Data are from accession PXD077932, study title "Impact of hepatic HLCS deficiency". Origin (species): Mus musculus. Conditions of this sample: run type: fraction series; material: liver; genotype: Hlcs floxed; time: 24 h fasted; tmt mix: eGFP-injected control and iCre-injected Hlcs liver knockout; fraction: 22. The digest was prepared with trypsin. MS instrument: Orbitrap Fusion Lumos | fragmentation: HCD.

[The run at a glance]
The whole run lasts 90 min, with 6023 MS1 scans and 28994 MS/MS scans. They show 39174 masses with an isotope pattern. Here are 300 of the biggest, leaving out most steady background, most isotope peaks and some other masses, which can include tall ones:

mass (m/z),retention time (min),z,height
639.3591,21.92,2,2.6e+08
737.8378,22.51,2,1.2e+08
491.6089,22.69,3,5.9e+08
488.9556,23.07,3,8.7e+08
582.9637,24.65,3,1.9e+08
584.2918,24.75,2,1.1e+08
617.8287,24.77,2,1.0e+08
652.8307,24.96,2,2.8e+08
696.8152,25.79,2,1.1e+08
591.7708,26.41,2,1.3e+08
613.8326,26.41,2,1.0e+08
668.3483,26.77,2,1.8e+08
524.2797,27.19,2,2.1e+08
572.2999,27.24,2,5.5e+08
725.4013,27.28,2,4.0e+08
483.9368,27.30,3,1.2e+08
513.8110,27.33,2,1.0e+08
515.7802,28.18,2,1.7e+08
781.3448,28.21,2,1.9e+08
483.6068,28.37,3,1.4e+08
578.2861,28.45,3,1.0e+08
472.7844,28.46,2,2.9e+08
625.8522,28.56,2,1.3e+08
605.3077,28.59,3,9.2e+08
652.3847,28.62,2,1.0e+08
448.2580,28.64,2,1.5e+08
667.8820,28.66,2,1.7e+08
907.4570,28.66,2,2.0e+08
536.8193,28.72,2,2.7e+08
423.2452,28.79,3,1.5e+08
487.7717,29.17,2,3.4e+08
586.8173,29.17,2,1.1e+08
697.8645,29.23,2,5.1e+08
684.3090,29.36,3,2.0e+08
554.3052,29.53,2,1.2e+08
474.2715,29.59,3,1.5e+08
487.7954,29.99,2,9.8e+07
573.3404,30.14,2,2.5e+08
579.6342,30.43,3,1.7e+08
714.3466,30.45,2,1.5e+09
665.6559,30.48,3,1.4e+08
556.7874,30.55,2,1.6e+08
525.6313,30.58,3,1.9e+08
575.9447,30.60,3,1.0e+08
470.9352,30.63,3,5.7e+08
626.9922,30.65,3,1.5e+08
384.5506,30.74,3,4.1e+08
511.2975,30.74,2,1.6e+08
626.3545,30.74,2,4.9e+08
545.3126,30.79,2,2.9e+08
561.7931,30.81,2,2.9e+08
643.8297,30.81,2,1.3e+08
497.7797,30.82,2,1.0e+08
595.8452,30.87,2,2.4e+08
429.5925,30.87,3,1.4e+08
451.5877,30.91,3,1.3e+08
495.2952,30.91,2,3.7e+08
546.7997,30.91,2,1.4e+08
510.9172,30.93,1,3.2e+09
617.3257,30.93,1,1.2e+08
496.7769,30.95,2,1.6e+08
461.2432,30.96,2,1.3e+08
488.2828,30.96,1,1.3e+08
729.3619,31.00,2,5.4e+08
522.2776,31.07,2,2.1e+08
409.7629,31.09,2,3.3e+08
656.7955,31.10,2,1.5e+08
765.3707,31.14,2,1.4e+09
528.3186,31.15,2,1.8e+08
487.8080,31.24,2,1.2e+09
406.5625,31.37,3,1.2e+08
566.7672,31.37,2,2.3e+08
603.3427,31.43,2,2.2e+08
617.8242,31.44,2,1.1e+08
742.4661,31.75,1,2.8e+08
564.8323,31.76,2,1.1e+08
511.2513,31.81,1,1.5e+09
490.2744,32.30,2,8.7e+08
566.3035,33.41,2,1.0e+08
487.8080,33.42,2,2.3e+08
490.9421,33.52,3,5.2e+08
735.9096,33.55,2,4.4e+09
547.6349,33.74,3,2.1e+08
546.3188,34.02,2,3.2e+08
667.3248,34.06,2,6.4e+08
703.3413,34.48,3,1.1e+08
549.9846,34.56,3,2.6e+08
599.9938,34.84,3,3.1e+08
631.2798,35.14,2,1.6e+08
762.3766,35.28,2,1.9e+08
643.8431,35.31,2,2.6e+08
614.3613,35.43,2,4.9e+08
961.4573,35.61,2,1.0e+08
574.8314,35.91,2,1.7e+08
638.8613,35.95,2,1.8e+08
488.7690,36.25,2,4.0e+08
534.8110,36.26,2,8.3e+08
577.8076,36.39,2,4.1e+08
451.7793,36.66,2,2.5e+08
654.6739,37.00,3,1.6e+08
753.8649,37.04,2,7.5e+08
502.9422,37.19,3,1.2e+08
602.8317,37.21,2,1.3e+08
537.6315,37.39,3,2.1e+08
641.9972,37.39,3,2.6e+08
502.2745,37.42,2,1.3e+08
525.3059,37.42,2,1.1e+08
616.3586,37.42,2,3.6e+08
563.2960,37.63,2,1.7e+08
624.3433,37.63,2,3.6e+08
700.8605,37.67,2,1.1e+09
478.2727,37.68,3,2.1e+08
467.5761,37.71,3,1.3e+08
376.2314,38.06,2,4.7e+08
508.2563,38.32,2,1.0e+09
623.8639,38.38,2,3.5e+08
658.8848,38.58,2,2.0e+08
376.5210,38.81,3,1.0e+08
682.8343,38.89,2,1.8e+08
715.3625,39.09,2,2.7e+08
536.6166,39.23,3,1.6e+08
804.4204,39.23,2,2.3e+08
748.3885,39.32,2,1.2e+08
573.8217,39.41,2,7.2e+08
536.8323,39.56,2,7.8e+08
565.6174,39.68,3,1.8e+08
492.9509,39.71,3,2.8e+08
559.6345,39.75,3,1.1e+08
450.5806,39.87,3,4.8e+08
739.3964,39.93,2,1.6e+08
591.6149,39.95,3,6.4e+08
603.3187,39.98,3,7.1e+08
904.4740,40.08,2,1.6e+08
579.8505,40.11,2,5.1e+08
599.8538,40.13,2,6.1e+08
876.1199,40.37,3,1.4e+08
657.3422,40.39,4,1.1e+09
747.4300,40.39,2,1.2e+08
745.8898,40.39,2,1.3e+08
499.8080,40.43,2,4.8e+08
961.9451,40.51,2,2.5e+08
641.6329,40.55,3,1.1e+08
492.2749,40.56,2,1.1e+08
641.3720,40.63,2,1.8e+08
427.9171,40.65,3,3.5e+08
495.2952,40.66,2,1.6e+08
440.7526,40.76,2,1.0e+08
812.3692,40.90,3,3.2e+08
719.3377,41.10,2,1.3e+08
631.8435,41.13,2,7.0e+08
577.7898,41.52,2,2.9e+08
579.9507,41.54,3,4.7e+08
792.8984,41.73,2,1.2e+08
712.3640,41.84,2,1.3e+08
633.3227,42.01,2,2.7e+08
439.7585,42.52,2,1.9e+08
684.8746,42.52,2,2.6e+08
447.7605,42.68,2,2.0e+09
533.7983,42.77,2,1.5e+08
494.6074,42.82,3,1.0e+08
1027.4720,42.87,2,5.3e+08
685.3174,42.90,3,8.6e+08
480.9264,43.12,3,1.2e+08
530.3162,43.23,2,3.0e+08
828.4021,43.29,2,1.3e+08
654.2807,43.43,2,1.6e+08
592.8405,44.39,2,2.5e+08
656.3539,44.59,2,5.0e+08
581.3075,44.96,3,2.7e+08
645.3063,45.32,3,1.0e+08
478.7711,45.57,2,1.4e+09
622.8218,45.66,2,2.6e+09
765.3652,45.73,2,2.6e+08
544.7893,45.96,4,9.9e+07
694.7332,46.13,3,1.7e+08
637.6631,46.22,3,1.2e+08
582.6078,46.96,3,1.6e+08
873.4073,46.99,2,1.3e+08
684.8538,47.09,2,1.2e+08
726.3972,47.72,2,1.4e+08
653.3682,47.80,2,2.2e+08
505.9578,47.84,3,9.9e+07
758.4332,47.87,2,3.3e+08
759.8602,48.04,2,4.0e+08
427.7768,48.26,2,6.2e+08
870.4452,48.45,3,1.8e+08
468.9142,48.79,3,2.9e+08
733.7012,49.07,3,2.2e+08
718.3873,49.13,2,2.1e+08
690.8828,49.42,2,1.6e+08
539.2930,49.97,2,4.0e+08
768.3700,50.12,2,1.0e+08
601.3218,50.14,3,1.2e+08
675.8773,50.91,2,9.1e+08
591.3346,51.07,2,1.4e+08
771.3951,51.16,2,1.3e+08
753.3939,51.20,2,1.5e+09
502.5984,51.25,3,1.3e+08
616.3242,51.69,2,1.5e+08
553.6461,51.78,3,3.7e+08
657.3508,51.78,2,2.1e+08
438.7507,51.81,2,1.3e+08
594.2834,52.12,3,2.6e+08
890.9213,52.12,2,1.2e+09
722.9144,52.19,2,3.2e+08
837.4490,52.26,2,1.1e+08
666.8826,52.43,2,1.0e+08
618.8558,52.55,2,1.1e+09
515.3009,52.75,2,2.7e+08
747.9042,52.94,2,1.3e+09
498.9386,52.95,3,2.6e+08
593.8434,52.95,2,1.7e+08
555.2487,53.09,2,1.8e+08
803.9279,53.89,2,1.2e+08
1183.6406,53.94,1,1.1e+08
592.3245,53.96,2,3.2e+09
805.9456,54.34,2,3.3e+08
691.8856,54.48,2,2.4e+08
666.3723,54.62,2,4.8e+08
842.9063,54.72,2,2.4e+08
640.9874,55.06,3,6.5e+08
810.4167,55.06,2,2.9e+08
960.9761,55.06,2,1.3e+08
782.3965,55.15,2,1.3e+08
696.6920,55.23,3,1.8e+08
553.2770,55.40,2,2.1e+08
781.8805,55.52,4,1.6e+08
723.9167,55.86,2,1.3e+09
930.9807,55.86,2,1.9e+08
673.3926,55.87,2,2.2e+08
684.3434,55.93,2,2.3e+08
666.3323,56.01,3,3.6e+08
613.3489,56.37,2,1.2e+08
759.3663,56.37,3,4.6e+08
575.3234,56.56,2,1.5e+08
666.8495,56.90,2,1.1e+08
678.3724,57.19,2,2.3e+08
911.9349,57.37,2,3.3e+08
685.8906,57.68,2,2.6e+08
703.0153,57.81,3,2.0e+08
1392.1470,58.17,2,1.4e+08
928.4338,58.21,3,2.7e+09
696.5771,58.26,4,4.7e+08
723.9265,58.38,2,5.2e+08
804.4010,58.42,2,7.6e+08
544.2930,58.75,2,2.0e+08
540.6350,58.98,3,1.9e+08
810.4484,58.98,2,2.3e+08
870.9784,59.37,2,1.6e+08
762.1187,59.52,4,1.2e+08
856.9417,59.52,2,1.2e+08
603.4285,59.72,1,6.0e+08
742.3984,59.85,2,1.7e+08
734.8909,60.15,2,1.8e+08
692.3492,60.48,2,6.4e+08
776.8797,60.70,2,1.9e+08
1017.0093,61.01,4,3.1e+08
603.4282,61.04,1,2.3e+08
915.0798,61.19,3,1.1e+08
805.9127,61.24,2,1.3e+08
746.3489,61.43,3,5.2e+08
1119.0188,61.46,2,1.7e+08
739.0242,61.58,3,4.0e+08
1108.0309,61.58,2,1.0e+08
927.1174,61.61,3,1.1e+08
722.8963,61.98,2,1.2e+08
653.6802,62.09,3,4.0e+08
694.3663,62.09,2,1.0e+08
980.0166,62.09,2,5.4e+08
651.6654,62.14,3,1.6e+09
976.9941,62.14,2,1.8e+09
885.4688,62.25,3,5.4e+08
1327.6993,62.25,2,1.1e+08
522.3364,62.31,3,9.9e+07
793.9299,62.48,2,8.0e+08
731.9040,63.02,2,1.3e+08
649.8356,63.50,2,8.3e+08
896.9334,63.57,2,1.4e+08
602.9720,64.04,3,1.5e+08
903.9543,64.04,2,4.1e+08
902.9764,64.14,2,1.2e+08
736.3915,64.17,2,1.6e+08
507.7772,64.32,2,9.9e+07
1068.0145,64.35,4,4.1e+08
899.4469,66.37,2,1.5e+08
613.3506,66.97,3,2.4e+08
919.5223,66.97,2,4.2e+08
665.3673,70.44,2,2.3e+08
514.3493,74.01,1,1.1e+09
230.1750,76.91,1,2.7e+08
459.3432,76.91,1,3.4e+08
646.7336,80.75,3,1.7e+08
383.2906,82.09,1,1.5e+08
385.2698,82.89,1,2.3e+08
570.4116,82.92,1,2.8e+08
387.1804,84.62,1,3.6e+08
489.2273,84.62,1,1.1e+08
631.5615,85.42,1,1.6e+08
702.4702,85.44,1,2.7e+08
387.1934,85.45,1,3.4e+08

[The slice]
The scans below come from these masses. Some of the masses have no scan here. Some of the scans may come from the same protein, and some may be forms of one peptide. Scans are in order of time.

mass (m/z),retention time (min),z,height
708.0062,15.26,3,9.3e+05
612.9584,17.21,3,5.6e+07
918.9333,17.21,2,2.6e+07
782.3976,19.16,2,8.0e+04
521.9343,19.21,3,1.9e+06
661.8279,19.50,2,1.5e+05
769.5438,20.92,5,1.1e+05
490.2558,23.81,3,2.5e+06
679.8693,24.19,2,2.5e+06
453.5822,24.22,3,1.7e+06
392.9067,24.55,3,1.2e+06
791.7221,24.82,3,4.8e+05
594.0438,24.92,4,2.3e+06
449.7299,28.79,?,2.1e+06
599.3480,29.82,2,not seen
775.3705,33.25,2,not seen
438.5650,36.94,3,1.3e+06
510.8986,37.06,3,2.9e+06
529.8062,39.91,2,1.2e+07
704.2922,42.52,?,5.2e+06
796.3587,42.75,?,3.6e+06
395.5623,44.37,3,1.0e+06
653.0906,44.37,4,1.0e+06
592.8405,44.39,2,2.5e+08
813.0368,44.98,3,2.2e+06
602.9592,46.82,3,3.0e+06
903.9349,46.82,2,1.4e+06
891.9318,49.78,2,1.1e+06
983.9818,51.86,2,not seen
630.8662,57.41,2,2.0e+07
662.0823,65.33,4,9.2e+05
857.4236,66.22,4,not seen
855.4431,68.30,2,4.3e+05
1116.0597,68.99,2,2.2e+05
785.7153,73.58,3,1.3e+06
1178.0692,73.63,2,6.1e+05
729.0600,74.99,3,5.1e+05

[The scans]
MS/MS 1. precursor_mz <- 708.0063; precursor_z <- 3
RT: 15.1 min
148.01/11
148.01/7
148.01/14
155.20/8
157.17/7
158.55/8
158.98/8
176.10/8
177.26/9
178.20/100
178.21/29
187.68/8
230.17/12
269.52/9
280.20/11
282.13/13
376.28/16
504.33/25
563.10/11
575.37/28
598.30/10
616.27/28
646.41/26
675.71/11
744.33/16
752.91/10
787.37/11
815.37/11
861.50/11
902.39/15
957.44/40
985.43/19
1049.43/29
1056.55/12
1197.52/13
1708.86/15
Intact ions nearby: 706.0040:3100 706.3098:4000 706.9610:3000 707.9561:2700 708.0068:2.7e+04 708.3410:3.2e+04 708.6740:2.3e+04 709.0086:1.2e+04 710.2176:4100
Putative peptide: ERNTDQASM(ox)PDNTAAQK(tmt) [0.99]
Matched peaks: {"230.17": "intact tag", "376.28": "y1", "504.33": "y2", "575.37": "y3", "616.27": "b5", "646.41": "y4", "744.33": "b6", "861.50": "y6", "902.39": "b8", "985.43": "b9-CH4SO", "1049.43": "b9", "1056.55": "y8-NH3", "1197.52": "b11-CH4SO"}

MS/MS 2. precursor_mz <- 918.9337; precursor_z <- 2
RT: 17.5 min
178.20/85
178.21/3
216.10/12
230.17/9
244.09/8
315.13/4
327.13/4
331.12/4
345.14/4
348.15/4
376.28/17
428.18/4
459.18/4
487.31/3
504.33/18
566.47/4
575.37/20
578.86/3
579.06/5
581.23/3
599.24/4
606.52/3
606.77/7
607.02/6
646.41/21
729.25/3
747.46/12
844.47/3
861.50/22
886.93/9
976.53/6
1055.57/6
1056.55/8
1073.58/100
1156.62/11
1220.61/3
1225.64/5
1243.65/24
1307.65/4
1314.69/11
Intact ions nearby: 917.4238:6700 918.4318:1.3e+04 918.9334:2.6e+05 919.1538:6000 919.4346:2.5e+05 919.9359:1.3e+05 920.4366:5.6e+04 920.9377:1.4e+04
Against scan 1, the neutral mass is about 285.14 Da lighter. Recurring here: scan 1's y1, y2, y3, y4 and y6. Moved by the same mass: that scan's b5 to 331.12 (b3 here), b6 to 459.18 (b4 here).
Putative peptide: NTDQASM(ox)PDNTAAQK(tmt) [0.99]
Matched peaks: {"216.10": "b2", "230.17": "intact tag", "244.09": "internal DQ", "315.13": "internal DQA", "327.13": "internal PDN", "331.12": "b3", "345.14": "internal TDQ", "376.28": "y1", "428.18": "internal PDNT", "459.18": "b4", "487.31": "y2-NH3", "504.33": "y2", "575.37": "y3", "599.24": "b6-H2O", "646.41": "y4", "747.46": "y5", "844.47": "y6-NH3", "861.50": "y6", "886.93": "p-CH4SO(2+)", "976.53": "y7", "1055.57": "y8-H2O", "1056.55": "y8-NH3", "1073.58": "y8", "1156.62": "y9-CH4SO", "1220.61": "y9", "1243.65": "y10-CH4SO", "1307.65": "y10", "1314.69": "y11-CH4SO"}

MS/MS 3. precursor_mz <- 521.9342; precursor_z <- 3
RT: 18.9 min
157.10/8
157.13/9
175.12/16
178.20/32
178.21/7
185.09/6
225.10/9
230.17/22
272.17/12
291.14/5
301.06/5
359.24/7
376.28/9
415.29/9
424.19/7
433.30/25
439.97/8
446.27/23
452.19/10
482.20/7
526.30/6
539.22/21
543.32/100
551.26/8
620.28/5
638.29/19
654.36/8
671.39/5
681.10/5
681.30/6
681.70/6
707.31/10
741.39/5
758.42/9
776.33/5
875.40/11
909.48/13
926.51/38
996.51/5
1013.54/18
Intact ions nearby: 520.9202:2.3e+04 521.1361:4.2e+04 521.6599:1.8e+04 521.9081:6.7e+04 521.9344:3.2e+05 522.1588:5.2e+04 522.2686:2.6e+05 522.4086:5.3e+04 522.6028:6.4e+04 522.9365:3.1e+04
Putative peptide: VGGAEHSPASQPSLAR [0.99]
Matched peaks: {"157.10": "b2", "175.12": "y1", "185.09": "internal SP", "225.10": "internal HS", "272.17": "y5(2+)", "359.24": "y3", "446.27": "y4", "526.30": "y5-NH3", "543.32": "y5", "551.26": "b6", "620.28": "b7-H2O", "638.29": "b7", "654.36": "y6-NH3", "671.39": "y6", "741.39": "y7-NH3", "758.42": "y7", "875.40": "b10-H2O", "909.48": "y9-NH3", "926.51": "y9", "996.51": "y10-NH3", "1013.54": "y10"}

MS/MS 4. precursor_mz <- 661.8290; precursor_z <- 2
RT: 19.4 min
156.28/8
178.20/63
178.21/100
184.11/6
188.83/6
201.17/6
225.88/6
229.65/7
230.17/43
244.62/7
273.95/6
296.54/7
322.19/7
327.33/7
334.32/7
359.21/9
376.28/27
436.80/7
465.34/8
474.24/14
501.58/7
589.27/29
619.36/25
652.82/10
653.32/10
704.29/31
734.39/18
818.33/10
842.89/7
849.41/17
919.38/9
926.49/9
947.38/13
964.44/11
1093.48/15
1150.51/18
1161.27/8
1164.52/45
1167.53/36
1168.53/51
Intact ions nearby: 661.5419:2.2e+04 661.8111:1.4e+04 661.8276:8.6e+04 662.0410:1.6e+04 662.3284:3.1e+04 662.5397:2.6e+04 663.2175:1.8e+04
Putative peptide: (tmt)-EDDDNEK(tmt) [0.99]
Matched peaks: {"230.17": "intact tag", "359.21": "b1", "376.28": "y1", "474.24": "b2", "589.27": "b3", "619.36": "y3", "652.82": "p-H2O(2+)", "653.32": "p-NH3(2+)", "704.29": "b4", "734.39": "y4", "818.33": "b5", "849.41": "y5", "919.38": "a6", "947.38": "b6", "964.44": "y6"}

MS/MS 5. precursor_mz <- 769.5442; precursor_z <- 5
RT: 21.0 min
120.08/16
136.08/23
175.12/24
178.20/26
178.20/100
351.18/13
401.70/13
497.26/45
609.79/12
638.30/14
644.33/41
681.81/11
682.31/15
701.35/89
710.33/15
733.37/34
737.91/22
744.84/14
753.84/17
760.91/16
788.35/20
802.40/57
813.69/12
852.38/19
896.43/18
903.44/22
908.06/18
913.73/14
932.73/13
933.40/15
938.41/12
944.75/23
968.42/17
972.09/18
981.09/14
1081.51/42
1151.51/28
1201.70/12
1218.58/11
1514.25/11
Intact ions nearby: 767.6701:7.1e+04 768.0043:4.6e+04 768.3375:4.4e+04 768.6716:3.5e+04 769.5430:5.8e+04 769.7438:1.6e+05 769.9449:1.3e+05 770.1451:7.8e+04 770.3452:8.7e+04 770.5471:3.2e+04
Putative peptide: (tmt)-SSQSNYGQHGSGSSQSSGYGQHGSSSGQTTGFGQHR [0.90]
Matched peaks: {"120.08": "imm F", "136.08": "imm Y", "175.12": "y1", "351.18": "y6(2+)", "401.70": "y7(2+)", "497.26": "y4", "609.79": "b9(2+)", "638.30": "b10(2+)", "644.33": "y5", "681.81": "b11(2+)", "682.31": "b11(2+) isotope", "701.35": "y6", "710.33": "b12(2+)", "733.37": "b5", "744.84": "b13-H2O(2+)", "753.84": "b13(2+)", "788.35": "b14-H2O(2+)", "802.40": "y7", "852.38": "b15-H2O(2+)", "896.43": "b6", "903.44": "y8", "968.42": "b18-NH3(2+)", "981.09": "b28(3+)", "1081.51": "b8"}

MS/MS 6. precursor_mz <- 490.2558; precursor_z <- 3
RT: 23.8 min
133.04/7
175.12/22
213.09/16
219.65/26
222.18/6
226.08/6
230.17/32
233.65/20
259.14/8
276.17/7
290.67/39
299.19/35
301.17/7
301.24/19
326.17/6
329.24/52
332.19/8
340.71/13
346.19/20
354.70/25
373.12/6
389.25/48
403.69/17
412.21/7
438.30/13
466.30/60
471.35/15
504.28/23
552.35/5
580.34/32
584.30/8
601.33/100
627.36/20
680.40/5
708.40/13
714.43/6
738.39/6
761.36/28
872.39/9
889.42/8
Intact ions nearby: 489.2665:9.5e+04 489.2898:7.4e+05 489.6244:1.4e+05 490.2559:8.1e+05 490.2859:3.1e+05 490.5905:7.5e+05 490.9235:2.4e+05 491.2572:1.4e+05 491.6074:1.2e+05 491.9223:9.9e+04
Putative peptide: (tmt)-VHNQC(cam)PDITR [0.99]
Matched peaks: {"133.04": "imm C(cam)", "175.12": "y1", "213.09": "internal PD", "230.17": "intact tag", "233.65": "b2(2+)", "259.14": "y2-NH3", "276.17": "y2", "290.67": "b3(2+)", "301.17": "y5(2+)", "301.24": "a1", "326.17": "internal PDI", "329.24": "b1", "346.19": "b4-NH3(2+)", "354.70": "b4(2+)", "373.12": "internal C(cam)PD", "389.25": "y3", "438.30": "a2", "466.30": "b2", "504.28": "y4", "552.35": "a3", "580.34": "b3", "584.30": "y5-NH3", "601.33": "y5", "680.40": "a4", "708.40": "b4", "761.36": "y6", "872.39": "y7-NH3", "889.42": "y7"}

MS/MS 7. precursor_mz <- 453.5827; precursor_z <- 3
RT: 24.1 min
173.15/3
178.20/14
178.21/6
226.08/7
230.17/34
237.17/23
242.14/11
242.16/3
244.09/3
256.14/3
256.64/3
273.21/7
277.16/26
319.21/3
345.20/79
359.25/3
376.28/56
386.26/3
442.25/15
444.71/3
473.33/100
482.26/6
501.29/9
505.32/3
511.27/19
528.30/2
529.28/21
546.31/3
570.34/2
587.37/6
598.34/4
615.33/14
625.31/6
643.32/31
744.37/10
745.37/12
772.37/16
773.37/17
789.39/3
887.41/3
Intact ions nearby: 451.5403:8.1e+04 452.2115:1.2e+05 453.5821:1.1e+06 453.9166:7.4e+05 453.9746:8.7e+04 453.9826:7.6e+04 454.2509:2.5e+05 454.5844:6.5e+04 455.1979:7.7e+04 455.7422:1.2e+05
Putative peptide: (tmt)-DPSNENPK(tmt) [0.99]
Matched peaks: {"226.08": "internal NE-H2O", "230.17": "intact tag", "237.17": "y2(2+)", "244.09": "internal NE", "345.20": "b1", "359.25": "y1-NH3", "376.28": "y1", "442.25": "b2", "473.33": "y2", "501.29": "a3", "511.27": "b3-H2O", "529.28": "b3", "570.34": "y3-NH3", "587.37": "y3", "615.33": "a4", "625.31": "b4-H2O", "643.32": "b4", "744.37": "a5", "772.37": "b5"}

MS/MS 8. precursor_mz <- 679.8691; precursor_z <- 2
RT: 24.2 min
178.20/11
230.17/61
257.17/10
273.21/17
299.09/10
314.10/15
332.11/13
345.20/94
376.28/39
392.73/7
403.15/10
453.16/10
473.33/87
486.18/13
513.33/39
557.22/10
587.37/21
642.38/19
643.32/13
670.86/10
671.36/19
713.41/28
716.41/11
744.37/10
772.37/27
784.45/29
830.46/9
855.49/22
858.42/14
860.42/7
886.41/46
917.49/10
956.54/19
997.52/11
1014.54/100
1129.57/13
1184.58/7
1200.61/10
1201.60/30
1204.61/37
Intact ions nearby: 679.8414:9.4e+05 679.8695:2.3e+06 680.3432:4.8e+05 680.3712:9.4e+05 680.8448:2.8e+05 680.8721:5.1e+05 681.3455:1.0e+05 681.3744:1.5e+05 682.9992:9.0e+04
Same neutral mass as scan 7, at another charge and at about the same time. The peaks in common include that scan's b1, b4, b5, y1, y2 and y3.
Putative peptide: (tmt)-DPSNENPK(tmt) [0.99]
Matched peaks: {"230.17": "intact tag", "345.20": "b1", "376.28": "y1", "473.33": "y2", "587.37": "y3", "643.32": "b4", "670.86": "p-H2O(2+)", "671.36": "p-NH3(2+)", "716.41": "y4", "744.37": "a5", "772.37": "b5", "830.46": "y5", "858.42": "a6", "886.41": "b6", "917.49": "y6", "997.52": "y7-NH3", "1014.54": "y7"}

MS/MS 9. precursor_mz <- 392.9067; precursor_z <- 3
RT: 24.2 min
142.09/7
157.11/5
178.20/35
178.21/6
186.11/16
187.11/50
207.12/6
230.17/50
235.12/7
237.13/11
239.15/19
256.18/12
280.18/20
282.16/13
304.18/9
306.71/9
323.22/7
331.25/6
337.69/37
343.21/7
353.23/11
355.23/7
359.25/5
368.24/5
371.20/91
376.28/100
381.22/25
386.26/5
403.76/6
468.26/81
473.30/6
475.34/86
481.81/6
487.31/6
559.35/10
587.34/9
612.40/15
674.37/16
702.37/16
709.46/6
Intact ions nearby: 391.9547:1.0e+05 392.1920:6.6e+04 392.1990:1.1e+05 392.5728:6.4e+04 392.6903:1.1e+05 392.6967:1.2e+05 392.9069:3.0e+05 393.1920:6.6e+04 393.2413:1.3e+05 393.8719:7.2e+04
Putative peptide: DVRPPHVK(tmt) [0.99]
Matched peaks: {"186.11": "b3(2+)", "187.11": "a2", "207.12": "internal PH-CO", "230.17": "intact tag", "235.12": "internal PH", "237.13": "internal HV", "256.18": "internal VR", "306.71": "y3(2+)", "343.21": "a3", "353.23": "internal VRP", "355.23": "y4(2+)", "359.25": "y1-NH3", "371.20": "b3", "376.28": "y1", "403.76": "y5(2+)", "468.26": "b4", "473.30": "y6-NH3(2+)", "475.34": "y2", "481.81": "y6(2+)", "612.40": "y3", "674.37": "a6", "702.37": "b6", "709.46": "y4"}

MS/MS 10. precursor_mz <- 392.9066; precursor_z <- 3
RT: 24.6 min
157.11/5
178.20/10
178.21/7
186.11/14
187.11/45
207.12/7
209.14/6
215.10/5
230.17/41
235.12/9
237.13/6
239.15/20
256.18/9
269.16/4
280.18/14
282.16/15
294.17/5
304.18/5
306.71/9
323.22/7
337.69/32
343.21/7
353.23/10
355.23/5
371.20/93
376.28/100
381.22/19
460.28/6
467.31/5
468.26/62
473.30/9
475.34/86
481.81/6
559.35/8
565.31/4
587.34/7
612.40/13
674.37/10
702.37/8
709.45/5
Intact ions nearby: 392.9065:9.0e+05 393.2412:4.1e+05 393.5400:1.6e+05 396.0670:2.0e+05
Same precursor as scan 9 and at about the same time. The peaks in common include that scan's b6, y1, y2, y3, y3(2+), y4, y4(2+) and y6(2+).
Putative peptide: DVRPPHVK(tmt) [0.99]
Matched peaks: {"186.11": "b3(2+)", "187.11": "a2", "207.12": "internal PH-CO", "209.14": "internal HV-CO", "215.10": "b2", "230.17": "intact tag", "235.12": "internal PH", "237.13": "internal HV", "256.18": "internal VR", "306.71": "y3(2+)", "343.21": "a3", "353.23": "internal VRP", "355.23": "y4(2+)", "371.20": "b3", "376.28": "y1", "468.26": "b4", "473.30": "y6-NH3(2+)", "475.34": "y2", "481.81": "y6(2+)", "565.31": "b5", "612.40": "y3", "674.37": "a6", "702.37": "b6", "709.45": "y4"}

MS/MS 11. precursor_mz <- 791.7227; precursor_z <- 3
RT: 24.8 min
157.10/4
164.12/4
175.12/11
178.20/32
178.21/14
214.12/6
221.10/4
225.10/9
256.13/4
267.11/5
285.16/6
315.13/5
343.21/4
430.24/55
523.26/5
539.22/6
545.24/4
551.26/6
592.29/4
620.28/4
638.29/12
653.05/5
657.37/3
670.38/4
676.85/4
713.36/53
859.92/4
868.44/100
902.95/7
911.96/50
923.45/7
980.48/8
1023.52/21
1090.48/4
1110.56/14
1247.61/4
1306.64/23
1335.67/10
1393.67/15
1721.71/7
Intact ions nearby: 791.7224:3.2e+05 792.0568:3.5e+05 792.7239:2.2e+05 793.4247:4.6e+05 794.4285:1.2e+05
Against scan 3, this peptide measures about 809.37 Da heavier. Shared peaks include that scan's b2, b6, b7 and y1. Shifted by that mass, divided by the ion's charge: that scan's y5(2+) to 676.85 (y13(2+) here).
Putative peptide: VGGAEHSPASQPSLARDPADSPAR [0.90]
Matched peaks: {"157.10": "b2", "175.12": "y1", "214.12": "b3", "225.10": "internal HS", "256.13": "internal SPA", "267.11": "internal EH", "285.16": "b4", "315.13": "internal GGAE", "343.21": "y3", "430.24": "y4", "523.26": "a6", "551.26": "b6", "620.28": "b7-H2O", "638.29": "b7", "676.85": "y13(2+)", "713.36": "y7", "859.92": "y17-NH3(2+)", "868.44": "y17(2+)", "902.95": "y18-H2O(2+)", "911.96": "y18(2+)", "980.48": "y19(2+)", "1335.67": "y13-NH3"}

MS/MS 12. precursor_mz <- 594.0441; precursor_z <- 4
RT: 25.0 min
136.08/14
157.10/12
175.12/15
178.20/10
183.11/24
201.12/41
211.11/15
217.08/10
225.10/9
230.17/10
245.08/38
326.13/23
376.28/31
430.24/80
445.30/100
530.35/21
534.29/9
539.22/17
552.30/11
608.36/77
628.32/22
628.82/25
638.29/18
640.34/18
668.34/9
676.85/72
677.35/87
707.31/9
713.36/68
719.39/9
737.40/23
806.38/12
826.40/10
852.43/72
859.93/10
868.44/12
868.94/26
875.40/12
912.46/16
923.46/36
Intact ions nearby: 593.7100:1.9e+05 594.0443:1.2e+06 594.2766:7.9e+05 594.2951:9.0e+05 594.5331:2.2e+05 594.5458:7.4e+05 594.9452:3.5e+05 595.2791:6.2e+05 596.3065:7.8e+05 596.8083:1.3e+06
Same neutral mass as scan 11, in a different charge state and at about the same time. The peaks in common include scan 11's b2, b7, y1, y4, y7, y13(2+) and y17(2+).
Putative peptide: VGGAEHSPASQPSLARDPADSPAR [0.90]
Matched peaks: {"157.10": "b2", "175.12": "y1", "430.24": "y4", "628.32": "y12(2+)", "628.82": "y12(2+) isotope", "638.29": "b7", "640.34": "internal PSLARD", "668.34": "y13-NH3(2+)", "676.85": "y13(2+)", "677.35": "y13(2+) isotope", "713.36": "y7", "806.38": "b9", "859.93": "y17-NH3(2+)", "868.44": "y17(2+)", "875.40": "b10-H2O"}

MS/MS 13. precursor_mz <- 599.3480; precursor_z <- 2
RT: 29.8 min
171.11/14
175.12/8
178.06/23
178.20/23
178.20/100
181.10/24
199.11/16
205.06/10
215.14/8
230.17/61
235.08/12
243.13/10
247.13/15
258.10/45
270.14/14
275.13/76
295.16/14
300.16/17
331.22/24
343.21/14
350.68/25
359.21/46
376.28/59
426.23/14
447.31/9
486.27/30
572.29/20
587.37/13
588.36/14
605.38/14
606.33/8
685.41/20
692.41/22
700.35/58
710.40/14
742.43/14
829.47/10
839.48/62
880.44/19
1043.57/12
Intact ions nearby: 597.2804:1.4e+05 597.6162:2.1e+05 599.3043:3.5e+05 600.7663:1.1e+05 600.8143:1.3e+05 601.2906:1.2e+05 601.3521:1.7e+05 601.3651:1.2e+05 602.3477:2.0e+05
Putative peptide: (tmt)-EPGPPDK(tmt) [0.98]
Matched peaks: {"230.17": "intact tag", "331.22": "a1", "343.21": "y4(2+)", "359.21": "b1", "376.28": "y1", "588.36": "y3", "685.41": "y4", "742.43": "y5", "839.48": "y6"}

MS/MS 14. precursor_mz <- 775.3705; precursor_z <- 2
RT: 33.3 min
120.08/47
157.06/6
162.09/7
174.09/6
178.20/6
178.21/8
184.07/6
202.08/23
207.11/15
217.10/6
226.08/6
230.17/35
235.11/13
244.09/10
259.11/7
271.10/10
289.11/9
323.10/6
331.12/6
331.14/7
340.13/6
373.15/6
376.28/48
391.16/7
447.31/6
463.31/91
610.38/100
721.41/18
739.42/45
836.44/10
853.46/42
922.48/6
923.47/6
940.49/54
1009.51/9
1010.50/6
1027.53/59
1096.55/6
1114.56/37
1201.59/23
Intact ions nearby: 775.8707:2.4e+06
Putative peptide: FSNSSSSNEFSK(tmt) [0.99]
Matched peaks: {"120.08": "imm F", "174.09": "internal SN-CO", "184.07": "internal SN-H2O", "202.08": "internal SN", "207.11": "a2", "217.10": "b2-H2O", "226.08": "internal NE-H2O", "230.17": "intact tag", "235.11": "b2", "244.09": "internal NE", "271.10": "internal SNS-H2O", "289.11": "internal SNS", "331.12": "internal SNE", "331.14": "b3-H2O", "373.15": "internal NEF-H2O", "376.28": "y1", "391.16": "internal NEF", "463.31": "y2", "610.38": "y3", "721.41": "y4-H2O", "739.42": "y4", "836.44": "y5-NH3", "853.46": "y5", "922.48": "y6-H2O", "923.47": "y6-NH3", "940.49": "y6", "1009.51": "y7-H2O", "1010.50": "y7-NH3", "1027.53": "y7", "1096.55": "y8-H2O", "1114.56": "y8", "1201.59": "y9"}

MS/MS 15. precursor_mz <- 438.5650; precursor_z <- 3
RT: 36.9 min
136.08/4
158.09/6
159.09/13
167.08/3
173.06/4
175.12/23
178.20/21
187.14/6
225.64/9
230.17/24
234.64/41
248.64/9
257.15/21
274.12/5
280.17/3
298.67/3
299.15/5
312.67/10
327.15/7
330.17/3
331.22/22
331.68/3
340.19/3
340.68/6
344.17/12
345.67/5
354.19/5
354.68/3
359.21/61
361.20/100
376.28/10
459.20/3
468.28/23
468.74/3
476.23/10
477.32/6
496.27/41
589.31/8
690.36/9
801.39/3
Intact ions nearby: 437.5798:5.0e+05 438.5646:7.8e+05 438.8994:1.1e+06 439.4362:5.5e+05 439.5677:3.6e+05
Putative peptide: (tmt)-EHQTLDWR [0.99]
Matched peaks: {"158.09": "y1-NH3", "159.09": "imm W", "175.12": "y1", "230.17": "intact tag", "248.64": "b2(2+)", "312.67": "b3(2+)", "330.17": "internal TLD", "331.22": "a1", "344.17": "y2-NH3", "354.19": "b4-H2O(2+)", "354.68": "b4-NH3(2+)", "359.21": "b1", "361.20": "y2", "459.20": "y3-NH3", "468.28": "a2", "468.74": "b6-NH3(2+)", "476.23": "y3", "496.27": "b2", "589.31": "y4", "690.36": "y5", "801.39": "y6-NH3"}

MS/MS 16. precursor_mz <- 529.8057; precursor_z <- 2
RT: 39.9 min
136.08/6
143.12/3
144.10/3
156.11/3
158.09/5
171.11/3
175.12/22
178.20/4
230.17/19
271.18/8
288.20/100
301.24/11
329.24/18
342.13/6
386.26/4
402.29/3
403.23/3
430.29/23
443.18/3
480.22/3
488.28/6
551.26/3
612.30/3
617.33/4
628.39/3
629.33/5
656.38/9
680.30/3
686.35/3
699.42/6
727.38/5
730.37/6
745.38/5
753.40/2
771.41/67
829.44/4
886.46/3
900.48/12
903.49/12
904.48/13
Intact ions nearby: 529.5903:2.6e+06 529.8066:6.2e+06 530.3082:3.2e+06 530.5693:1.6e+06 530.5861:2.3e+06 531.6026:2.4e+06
Putative peptide: (tmt)-VTPEDLR [0.98]
Matched peaks: {"158.09": "y1-NH3", "175.12": "y1", "230.17": "intact tag", "271.18": "y2-NH3", "288.20": "y2", "301.24": "a1", "329.24": "b1", "342.13": "internal PED", "402.29": "a2", "403.23": "y3", "430.29": "b2", "443.18": "internal TPED", "612.30": "y5-NH3", "628.39": "a4", "629.33": "y5", "656.38": "b4", "730.37": "y6", "753.40": "b5-H2O", "771.41": "b5"}

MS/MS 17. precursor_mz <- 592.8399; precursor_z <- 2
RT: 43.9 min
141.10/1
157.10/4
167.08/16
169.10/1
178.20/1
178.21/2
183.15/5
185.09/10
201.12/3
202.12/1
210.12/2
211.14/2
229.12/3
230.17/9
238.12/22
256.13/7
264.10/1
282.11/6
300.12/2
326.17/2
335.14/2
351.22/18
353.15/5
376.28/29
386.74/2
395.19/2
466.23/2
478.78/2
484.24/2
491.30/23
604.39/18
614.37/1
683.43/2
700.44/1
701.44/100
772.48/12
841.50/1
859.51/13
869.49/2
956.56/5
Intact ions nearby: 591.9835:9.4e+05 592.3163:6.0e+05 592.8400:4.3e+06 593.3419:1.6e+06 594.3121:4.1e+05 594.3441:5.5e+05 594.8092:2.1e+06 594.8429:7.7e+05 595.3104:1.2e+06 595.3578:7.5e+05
Putative peptide: IDPSAPLDK(tmt) [0.99]
Matched peaks: {"141.10": "internal AP-CO", "157.10": "internal PS-CO", "167.08": "internal PS-H2O", "169.10": "internal AP", "183.15": "internal PL-CO", "185.09": "internal PS", "201.12": "a2", "211.14": "internal PL", "229.12": "b2", "230.17": "intact tag", "238.12": "internal PSA-H2O", "256.13": "internal PSA", "282.11": "internal DPS-H2O", "300.12": "internal DPS", "326.17": "b3", "351.22": "y4(2+)", "376.28": "y1", "386.74": "y5(2+)", "395.19": "b4-H2O", "466.23": "b5-H2O", "478.78": "y7(2+)", "484.24": "b5", "491.30": "y2", "604.39": "y3", "683.43": "y4-H2O", "701.44": "y4", "772.48": "y5", "841.50": "y6-H2O", "859.51": "y6", "956.56": "y7"}

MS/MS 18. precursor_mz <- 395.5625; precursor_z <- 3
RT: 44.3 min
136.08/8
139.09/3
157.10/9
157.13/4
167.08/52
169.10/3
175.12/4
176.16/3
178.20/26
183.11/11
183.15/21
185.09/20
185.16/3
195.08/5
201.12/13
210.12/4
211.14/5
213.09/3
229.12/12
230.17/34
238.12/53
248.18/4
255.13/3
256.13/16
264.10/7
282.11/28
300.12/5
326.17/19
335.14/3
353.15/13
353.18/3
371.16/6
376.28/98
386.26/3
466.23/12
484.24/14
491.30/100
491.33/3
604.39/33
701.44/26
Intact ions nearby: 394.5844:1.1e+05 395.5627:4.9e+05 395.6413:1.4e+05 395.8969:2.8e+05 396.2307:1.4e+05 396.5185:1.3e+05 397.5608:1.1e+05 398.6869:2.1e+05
The same neutral mass as scan 17, at another charge and at about the same time. The peaks in common include that scan's b2, b3, b5, y1, y2, y3 and y4.
Putative peptide: IDPSAPLDK(tmt) [0.99]
Matched peaks: {"157.10": "internal PS-CO", "167.08": "internal PS-H2O", "169.10": "internal AP", "183.15": "internal PL-CO", "185.09": "internal PS", "201.12": "a2", "211.14": "internal PL", "213.09": "internal DP", "229.12": "b2", "230.17": "intact tag", "238.12": "internal PSA-H2O", "256.13": "internal PSA", "282.11": "internal DPS-H2O", "300.12": "internal DPS", "326.17": "b3", "353.18": "internal PSAP", "371.16": "internal DPSA", "376.28": "y1", "466.23": "b5-H2O", "484.24": "b5", "491.30": "y2", "604.39": "y3", "701.44": "y4"}

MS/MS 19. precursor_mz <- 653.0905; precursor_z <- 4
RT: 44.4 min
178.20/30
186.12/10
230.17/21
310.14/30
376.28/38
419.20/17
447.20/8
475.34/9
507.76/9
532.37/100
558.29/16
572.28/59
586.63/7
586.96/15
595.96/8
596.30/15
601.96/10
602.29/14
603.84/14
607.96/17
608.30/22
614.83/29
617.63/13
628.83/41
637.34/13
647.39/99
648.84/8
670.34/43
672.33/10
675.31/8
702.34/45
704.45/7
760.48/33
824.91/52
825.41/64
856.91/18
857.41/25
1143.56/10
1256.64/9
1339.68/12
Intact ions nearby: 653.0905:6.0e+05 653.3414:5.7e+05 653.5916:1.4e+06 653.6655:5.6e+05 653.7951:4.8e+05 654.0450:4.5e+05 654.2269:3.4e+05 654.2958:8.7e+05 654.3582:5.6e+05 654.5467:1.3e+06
Putative peptide: (tmt)-AANREENEIM(ox)PPDHLN(deam)GVK(tmt) [0.99]
Matched peaks: {"230.17": "intact tag", "310.14": "internal PPD", "376.28": "y1", "447.20": "internal PPDH", "475.34": "y2", "507.76": "b7(2+)", "532.37": "y3", "572.28": "b8(2+)", "603.84": "y9(2+)", "628.83": "b9(2+)", "647.39": "y4", "675.31": "internal PPDHLN(deam)", "702.34": "b10(2+)", "760.48": "y5", "856.91": "b13(2+)", "857.41": "b13(2+) isotope", "1143.56": "b8", "1256.64": "b9", "1339.68": "b10-CH4SO"}

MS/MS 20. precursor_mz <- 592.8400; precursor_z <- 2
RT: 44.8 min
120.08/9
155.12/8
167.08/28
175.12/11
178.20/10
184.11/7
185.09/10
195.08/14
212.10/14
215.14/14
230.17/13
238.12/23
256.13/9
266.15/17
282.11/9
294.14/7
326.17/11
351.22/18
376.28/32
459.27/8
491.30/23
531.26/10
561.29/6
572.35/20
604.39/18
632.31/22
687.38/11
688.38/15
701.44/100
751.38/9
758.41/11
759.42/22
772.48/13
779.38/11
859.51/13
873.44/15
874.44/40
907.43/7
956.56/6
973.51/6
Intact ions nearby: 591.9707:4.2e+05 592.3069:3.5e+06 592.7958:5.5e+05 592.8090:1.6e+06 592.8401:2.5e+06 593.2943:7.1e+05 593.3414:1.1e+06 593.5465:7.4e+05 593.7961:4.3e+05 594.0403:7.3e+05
The same precursor as scan 17. Shared peaks include that scan's y1, y2, y3, y4, y4(2+), y5, y6 and y7.
Putative peptide: IDPSAPLDK(tmt) [0.99]
Matched peaks: {"230.17": "intact tag", "238.12": "internal PSA-H2O", "256.13": "internal PSA", "326.17": "b3", "351.22": "y4(2+)", "376.28": "y1", "491.30": "y2", "604.39": "y3", "701.44": "y4", "772.48": "y5", "859.51": "y6", "956.56": "y7"}

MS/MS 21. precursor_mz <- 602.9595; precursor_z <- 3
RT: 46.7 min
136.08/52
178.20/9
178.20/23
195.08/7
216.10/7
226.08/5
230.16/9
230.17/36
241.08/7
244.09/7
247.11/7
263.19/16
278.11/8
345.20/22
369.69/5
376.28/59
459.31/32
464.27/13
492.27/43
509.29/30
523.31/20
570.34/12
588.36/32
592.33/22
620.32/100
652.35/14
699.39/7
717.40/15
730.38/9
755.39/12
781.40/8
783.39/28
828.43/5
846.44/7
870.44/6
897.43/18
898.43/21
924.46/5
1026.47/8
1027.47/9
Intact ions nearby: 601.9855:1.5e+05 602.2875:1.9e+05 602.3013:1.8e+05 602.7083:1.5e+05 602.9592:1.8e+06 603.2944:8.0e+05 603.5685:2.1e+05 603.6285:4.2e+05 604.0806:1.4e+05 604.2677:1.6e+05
Putative peptide: (tmt)-DFQYNEEEM(ox)K(tmt) [0.99]
Matched peaks: {"136.08": "imm Y", "216.10": "internal NE-CO", "226.08": "internal NE-H2O", "230.17": "intact tag", "244.09": "internal NE", "278.11": "internal YN", "345.20": "b1", "376.28": "y1", "459.31": "y2-CH4SO", "464.27": "a2", "492.27": "b2", "523.31": "y2", "588.36": "y3-CH4SO", "592.33": "a3", "620.32": "b3", "652.35": "y3", "717.40": "y4-CH4SO", "755.39": "a4", "781.40": "y4", "783.39": "b4", "846.44": "y5-CH4SO", "897.43": "b5", "1026.47": "b6", "1027.47": "b6 isotope"}

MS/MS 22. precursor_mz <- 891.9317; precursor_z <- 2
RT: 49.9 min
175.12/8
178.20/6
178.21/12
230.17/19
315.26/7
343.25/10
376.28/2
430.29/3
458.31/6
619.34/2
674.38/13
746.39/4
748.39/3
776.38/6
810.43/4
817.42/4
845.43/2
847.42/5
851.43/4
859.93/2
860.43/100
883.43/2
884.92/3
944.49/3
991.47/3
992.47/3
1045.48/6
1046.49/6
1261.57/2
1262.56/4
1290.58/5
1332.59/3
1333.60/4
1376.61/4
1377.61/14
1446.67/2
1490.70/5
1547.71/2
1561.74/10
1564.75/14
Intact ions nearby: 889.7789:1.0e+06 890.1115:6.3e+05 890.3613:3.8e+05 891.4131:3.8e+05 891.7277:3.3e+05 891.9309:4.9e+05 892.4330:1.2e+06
Putative peptide: (tmt)-LSGC(cam)EAM(ox)DSEALVR [0.99]
Matched peaks: {"175.12": "y1", "230.17": "intact tag", "315.26": "a1", "343.25": "b1", "430.29": "b2", "458.31": "y4", "674.38": "y6", "748.39": "a5", "776.38": "b5", "847.42": "b6", "859.93": "p-CH4SO(2+)", "1045.48": "b8-CH4SO", "1046.49": "b8-CH4SO isotope", "1332.59": "b11-CH4SO", "1333.60": "b11-CH4SO isotope", "1376.61": "y13-CH4SO"}

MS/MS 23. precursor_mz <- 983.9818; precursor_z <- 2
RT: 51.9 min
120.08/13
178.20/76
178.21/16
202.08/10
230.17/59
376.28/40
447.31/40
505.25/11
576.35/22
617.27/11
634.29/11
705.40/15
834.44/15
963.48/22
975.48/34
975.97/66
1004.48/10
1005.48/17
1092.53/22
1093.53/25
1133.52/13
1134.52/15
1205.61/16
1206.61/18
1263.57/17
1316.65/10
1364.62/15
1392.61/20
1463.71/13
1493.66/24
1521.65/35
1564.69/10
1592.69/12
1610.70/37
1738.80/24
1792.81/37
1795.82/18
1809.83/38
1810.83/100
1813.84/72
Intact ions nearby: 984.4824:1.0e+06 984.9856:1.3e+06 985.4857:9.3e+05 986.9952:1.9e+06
Putative peptide: NSFREQLEEEEEAK(tmt) [0.99]
Matched peaks: {"120.08": "imm F", "202.08": "b2", "230.17": "intact tag", "376.28": "y1", "447.31": "y2", "505.25": "b4", "576.35": "y3", "617.27": "b5-NH3", "634.29": "b5", "705.40": "y4", "834.44": "y5", "963.48": "y6", "1004.48": "b8", "1092.53": "y7", "1093.53": "y7 isotope", "1133.52": "b9", "1134.52": "b9 isotope", "1205.61": "y8", "1206.61": "y8 isotope", "1316.65": "y9-NH3"}

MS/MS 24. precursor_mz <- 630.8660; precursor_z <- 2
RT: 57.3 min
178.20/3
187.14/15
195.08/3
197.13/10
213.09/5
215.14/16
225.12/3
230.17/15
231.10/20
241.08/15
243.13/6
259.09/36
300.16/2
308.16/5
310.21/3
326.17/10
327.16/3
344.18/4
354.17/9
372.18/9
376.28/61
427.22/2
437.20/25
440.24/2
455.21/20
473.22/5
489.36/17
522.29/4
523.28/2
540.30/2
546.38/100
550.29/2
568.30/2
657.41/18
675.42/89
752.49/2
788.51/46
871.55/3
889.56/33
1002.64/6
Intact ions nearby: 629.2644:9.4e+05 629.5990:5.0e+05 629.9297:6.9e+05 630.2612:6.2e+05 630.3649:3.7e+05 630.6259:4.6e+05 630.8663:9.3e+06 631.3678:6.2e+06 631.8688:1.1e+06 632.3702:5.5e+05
Putative peptide: EELTLEGIK(tmt) [0.99]
Matched peaks: {"187.14": "internal LT-CO", "197.13": "internal LT-H2O", "215.14": "internal LT", "225.12": "internal EL-H2O", "230.17": "intact tag", "231.10": "a2", "241.08": "b2-H2O", "243.13": "internal EL", "259.09": "b2", "300.16": "internal LEG", "344.18": "a3", "354.17": "b3-H2O", "372.18": "b3", "376.28": "y1", "455.21": "b4-H2O", "473.22": "b4", "489.36": "y2", "546.38": "y3", "568.30": "b5-H2O", "657.41": "y4-H2O", "675.42": "y4", "788.51": "y5", "871.55": "y6-H2O", "889.56": "y6", "1002.64": "y7"}

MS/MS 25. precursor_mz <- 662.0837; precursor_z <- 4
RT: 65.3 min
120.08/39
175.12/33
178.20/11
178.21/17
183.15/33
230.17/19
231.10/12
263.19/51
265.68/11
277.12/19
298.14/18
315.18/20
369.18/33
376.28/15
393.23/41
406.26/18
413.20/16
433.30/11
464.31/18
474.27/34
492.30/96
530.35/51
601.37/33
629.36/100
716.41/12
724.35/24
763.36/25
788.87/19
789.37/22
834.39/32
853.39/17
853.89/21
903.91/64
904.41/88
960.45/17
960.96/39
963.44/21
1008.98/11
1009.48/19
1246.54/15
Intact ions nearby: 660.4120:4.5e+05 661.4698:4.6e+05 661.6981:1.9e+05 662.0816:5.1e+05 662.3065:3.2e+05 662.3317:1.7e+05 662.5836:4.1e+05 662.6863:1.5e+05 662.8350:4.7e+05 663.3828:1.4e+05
Putative peptide: (tmt)-YVHPLTEEAIEEMERDGLER [0.99]
Matched peaks: {"175.12": "y1", "230.17": "intact tag", "231.10": "internal TE", "315.18": "b3(2+)", "393.23": "b1", "464.31": "a2", "474.27": "y4", "492.30": "b2", "601.37": "a3", "629.36": "b3", "724.35": "y12(2+)", "788.87": "y13(2+)", "789.37": "y13(2+) isotope", "853.39": "y14(2+)", "853.89": "y14(2+) isotope", "903.91": "y15(2+)", "904.41": "y15(2+) isotope", "960.45": "y16(2+)", "960.96": "y16(2+) isotope", "1008.98": "y17(2+)", "1009.48": "y17(2+) isotope", "1246.54": "y10-NH3"}

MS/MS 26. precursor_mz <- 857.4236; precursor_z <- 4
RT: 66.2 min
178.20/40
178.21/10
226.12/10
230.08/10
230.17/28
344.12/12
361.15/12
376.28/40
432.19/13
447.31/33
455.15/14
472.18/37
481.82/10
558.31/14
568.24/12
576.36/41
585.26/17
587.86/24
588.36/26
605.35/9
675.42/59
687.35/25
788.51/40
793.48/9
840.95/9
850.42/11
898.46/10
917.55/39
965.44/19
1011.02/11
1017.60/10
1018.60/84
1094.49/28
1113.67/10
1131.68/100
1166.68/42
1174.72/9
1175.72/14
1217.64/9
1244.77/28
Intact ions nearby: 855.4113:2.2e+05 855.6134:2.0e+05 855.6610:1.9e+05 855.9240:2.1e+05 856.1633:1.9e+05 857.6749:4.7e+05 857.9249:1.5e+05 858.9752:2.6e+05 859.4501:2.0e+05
Putative peptide: (tmt)-DAAAEYDELAEPQDFQDDPDIVAFRK(tmt) [0.90]
Matched peaks: {"230.17": "intact tag", "376.28": "y1", "481.82": "y6(2+)", "558.31": "b4", "587.86": "y8(2+)", "588.36": "y8(2+) isotope", "687.35": "b5", "850.42": "b6", "965.44": "b7", "1094.49": "b8", "1174.72": "y8"}

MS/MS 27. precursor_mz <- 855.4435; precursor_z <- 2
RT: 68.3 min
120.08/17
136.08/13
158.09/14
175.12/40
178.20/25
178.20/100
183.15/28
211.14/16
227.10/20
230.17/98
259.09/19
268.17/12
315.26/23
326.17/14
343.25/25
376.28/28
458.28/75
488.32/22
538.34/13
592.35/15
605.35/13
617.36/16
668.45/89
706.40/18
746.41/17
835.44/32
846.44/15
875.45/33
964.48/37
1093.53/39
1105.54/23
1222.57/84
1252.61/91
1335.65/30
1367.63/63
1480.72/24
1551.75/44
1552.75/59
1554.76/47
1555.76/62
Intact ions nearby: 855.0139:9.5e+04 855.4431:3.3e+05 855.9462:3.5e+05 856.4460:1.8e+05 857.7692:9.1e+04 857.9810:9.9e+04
Putative peptide: (tmt)-LDFTEEEELLSR [0.99]
Matched peaks: {"120.08": "imm F", "158.09": "y1-NH3", "175.12": "y1", "230.17": "intact tag", "259.09": "internal EE", "315.26": "a1", "343.25": "b1", "458.28": "b2", "488.32": "y4", "605.35": "b3", "617.36": "y5", "706.40": "b4", "746.41": "y6", "835.44": "b5", "846.44": "p-H2O(2+)", "875.45": "y7", "964.48": "b6", "1093.53": "b7", "1105.54": "y9", "1222.57": "b8", "1252.61": "y10", "1335.65": "b9", "1367.63": "y11"}

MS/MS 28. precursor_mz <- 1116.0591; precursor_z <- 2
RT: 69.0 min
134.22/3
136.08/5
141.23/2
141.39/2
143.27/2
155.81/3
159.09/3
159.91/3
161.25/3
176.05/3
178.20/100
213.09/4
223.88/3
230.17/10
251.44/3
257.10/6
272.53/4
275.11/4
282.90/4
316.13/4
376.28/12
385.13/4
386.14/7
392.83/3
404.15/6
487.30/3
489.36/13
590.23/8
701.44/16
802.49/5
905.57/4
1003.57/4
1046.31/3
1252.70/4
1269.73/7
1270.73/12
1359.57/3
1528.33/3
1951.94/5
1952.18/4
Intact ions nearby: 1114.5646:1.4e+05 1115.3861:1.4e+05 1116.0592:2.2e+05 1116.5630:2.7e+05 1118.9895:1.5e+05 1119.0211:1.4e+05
Putative peptide: (ac)-MTEWEAATPAVAETPDIK(tmt) [0.90]
Matched peaks: {"159.09": "imm W", "230.17": "intact tag", "257.10": "b2-H2O", "275.11": "b2", "376.28": "y1", "386.14": "b3-H2O", "404.15": "b3", "489.36": "y2", "590.23": "b4", "701.44": "y4", "802.49": "y5", "1252.70": "y10-NH3", "1269.73": "y10"}

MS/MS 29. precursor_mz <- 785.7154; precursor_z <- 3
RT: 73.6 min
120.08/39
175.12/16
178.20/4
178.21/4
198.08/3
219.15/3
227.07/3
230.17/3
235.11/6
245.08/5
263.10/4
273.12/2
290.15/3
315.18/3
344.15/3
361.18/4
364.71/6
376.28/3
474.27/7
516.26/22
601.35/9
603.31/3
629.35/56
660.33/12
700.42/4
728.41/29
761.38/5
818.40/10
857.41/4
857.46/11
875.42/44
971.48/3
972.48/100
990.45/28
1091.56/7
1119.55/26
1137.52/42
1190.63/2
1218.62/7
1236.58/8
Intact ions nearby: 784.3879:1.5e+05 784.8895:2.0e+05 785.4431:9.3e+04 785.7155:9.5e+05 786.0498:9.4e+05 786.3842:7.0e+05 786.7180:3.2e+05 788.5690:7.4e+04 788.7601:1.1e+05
Putative peptide: (tmt)-DGNLVEDFVFDGGTGEIADR [0.99]
Matched peaks: {"120.08": "imm F", "175.12": "y1", "227.07": "internal ED-H2O", "230.17": "intact tag", "235.11": "internal DF-CO", "245.08": "internal ED", "263.10": "internal DF", "273.12": "y2-NH3", "290.15": "y2", "344.15": "internal VED", "361.18": "y3", "474.27": "y4", "516.26": "b3", "601.35": "a4", "603.31": "y5", "629.35": "b4", "660.33": "y6", "700.42": "a5", "728.41": "b5", "761.38": "y7", "818.40": "y8", "857.41": "y9-H2O", "857.46": "b6", "875.42": "y9", "972.48": "b7", "990.45": "y10", "1091.56": "a8", "1119.55": "b8", "1137.52": "y11", "1190.63": "a9", "1218.62": "b9", "1236.58": "y12"}

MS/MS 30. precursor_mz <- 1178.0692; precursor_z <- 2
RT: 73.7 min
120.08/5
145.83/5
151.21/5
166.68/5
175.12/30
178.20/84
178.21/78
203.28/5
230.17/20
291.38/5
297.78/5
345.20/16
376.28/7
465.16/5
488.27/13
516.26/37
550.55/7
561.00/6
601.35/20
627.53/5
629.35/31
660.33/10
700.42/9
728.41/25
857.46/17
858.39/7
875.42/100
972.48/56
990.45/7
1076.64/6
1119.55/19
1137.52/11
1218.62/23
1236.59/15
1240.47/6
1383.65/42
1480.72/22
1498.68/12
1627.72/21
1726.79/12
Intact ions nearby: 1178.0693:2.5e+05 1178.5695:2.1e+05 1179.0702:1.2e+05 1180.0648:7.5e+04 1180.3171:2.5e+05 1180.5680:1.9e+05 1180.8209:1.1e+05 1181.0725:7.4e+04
Same neutral mass as scan 29, at another charge and at about the same time. Shared peaks include that scan's b8, b9, y1, y6, y9, y10, y11 and y12.
Putative peptide: (tmt)-DGNLVEDFVFDGGTGEIADR [0.99]
Matched peaks: {"120.08": "imm F", "175.12": "y1", "230.17": "intact tag", "345.20": "b1", "488.27": "a3", "516.26": "b3", "601.35": "a4", "629.35": "b4", "660.33": "y6", "700.42": "a5", "728.41": "b5", "857.46": "b6", "858.39": "y9-NH3", "875.42": "y9", "972.48": "b7", "990.45": "y10", "1119.55": "b8", "1137.52": "y11", "1218.62": "b9", "1236.59": "y12", "1383.65": "y13", "1480.72": "b11", "1498.68": "y14", "1627.72": "y15", "1726.79": "y16"}

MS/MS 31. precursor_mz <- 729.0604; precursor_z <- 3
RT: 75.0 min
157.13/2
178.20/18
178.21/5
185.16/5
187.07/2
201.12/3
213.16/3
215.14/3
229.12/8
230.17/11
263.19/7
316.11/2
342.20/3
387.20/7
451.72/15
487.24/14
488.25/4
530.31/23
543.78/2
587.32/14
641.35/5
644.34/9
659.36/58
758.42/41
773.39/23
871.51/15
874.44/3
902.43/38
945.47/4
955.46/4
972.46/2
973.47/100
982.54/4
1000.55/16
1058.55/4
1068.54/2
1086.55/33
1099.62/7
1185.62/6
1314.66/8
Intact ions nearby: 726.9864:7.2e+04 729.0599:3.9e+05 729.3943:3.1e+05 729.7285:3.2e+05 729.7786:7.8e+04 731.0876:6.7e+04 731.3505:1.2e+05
Putative peptide: (tmt)-EEVGEEAIVELVEN(-nh3)GK(tmt) [0.75]
Matched peaks: {"185.16": "internal IV-CO", "187.07": "internal GE", "201.12": "internal EV-CO", "213.16": "internal IV", "229.12": "internal EV", "230.17": "intact tag", "316.11": "internal GEE", "342.20": "internal IVE", "488.25": "b2", "530.31": "y3", "587.32": "b3", "641.35": "y4-H2O", "644.34": "b4", "659.36": "y4", "758.42": "y5", "773.39": "b5", "871.51": "y6", "874.44": "a6", "902.43": "b6", "945.47": "a7", "955.46": "b7-H2O", "973.47": "b7", "982.54": "y7-H2O", "1000.55": "y7", "1058.55": "a8", "1068.54": "b8-H2O", "1086.55": "b8", "1099.62": "y8", "1185.62": "b9", "1314.66": "b10"}

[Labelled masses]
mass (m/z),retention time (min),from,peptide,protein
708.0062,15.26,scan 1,ERNTDQASM(ox)PDNTAAQK(tmt),Myh9 (or a close relative)
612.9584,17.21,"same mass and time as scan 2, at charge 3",NTDQASM(ox)PDNTAAQK(tmt),Myh9 (or a close relative)
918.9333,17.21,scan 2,NTDQASM(ox)PDNTAAQK(tmt),Myh9 (or a close relative)
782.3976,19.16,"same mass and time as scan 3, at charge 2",VGGAEHSPASQPSLAR,Lmf1
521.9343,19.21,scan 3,VGGAEHSPASQPSLAR,Lmf1
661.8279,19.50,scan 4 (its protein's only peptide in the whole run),(tmt)-EDDDNEK(tmt),Cdv3 (rests on one peptide)
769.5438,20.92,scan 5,(tmt)-SSQSNYGQHGSGSSQSSGYGQHGSSSGQTTGFGQHR,"FLG2 of Homo sapiens, a contaminant"
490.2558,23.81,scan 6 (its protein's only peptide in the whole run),(tmt)-VHNQC(cam)PDITR,Cpn1 (rests on one peptide)
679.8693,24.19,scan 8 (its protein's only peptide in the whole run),(tmt)-DPSNENPK(tmt),Rigi (rests on one peptide)
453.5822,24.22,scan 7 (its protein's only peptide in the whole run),(tmt)-DPSNENPK(tmt),Rigi (rests on one peptide)
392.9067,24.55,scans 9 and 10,DVRPPHVK(tmt),Ces2c
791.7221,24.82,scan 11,VGGAEHSPASQPSLARDPADSPAR,Lmf1
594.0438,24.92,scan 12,VGGAEHSPASQPSLARDPADSPAR,Lmf1
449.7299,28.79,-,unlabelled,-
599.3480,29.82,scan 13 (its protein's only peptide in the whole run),(tmt)-EPGPPDK(tmt),Scaf1 (rests on one peptide)
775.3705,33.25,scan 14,FSNSSSSNEFSK(tmt),"FLG2 of Homo sapiens, a contaminant"
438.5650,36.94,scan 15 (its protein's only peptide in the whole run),(tmt)-EHQTLDWR,Pdcd2 (rests on one peptide)
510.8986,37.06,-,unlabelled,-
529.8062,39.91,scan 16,(tmt)-VTPEDLR,Il1rap
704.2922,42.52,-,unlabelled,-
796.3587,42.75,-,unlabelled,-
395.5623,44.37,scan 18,IDPSAPLDK(tmt),Adh5
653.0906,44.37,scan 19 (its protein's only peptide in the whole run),(tmt)-AANREENEIM(ox)PPDHLN(deam)GVK(tmt),Sdf4 (rests on one peptide)
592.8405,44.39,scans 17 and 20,IDPSAPLDK(tmt),Adh5
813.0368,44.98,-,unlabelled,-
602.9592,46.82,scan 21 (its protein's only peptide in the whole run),(tmt)-DFQYNEEEM(ox)K(tmt),Atp6v1c1 (rests on one peptide)
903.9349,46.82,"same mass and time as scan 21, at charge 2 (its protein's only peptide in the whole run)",(tmt)-DFQYNEEEM(ox)K(tmt),Atp6v1c1 (rests on one peptide)
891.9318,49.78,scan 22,(tmt)-LSGC(cam)EAM(ox)DSEALVR,Ces2c (or a close relative)
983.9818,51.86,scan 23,NSFREQLEEEEEAK(tmt),Myh9
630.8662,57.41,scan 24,EELTLEGIK(tmt),Eif4a2
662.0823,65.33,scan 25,(tmt)-YVHPLTEEAIEEMERDGLER,Fech
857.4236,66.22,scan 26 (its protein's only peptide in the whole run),(tmt)-DAAAEYDELAEPQDFQDDPDIVAFRK(tmt),Dctn4 (rests on one peptide)
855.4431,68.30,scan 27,(tmt)-LDFTEEEELLSR,Ces2c
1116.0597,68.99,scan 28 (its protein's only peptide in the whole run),(ac)-MTEWEAATPAVAETPDIK(tmt),Rps5 (rests on one peptide)
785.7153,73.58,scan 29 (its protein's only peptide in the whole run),(tmt)-DGNLVEDFVFDGGTGEIADR,L2hgdh (rests on one peptide)
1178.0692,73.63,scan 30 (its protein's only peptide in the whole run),(tmt)-DGNLVEDFVFDGGTGEIADR,L2hgdh (rests on one peptide)
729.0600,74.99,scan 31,(tmt)-EEVGEEAIVELVEN(-nh3)GK(tmt) (uncertain),"Myh9, if the peptide is right"

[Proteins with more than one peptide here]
- Scans 1, 2 and 23: 3 peptides of Myosin-9 (Myh9, Q8VDD5). These scans cover residues 357-373 and 1339-1352 of its 1960 residues. 2 of the peptides could also come from a close relative. Scan 31 may belong here too.
- Scans 3, 11 and 12: 2 peptides of Lipase maturation factor 1 (Lmf1, Q3U3R4). These scans cover residues 20-43 of its 574 residues.
- Scans 5 and 14: 2 peptides of Filaggrin-2 (FLG2, Q5D862, Homo sapiens), a common contaminant. These scans cover residues 404-415 and 994-1029 of its 2391 residues.
- Scans 9, 10, 22 and 27: 3 peptides of Acylcarnitine hydrolase (Ces2c, Q91WG0). These scans cover residues 279-292, 449-456 and 476-487 of its 561 residues. 1 of the peptides could also come from a close relative.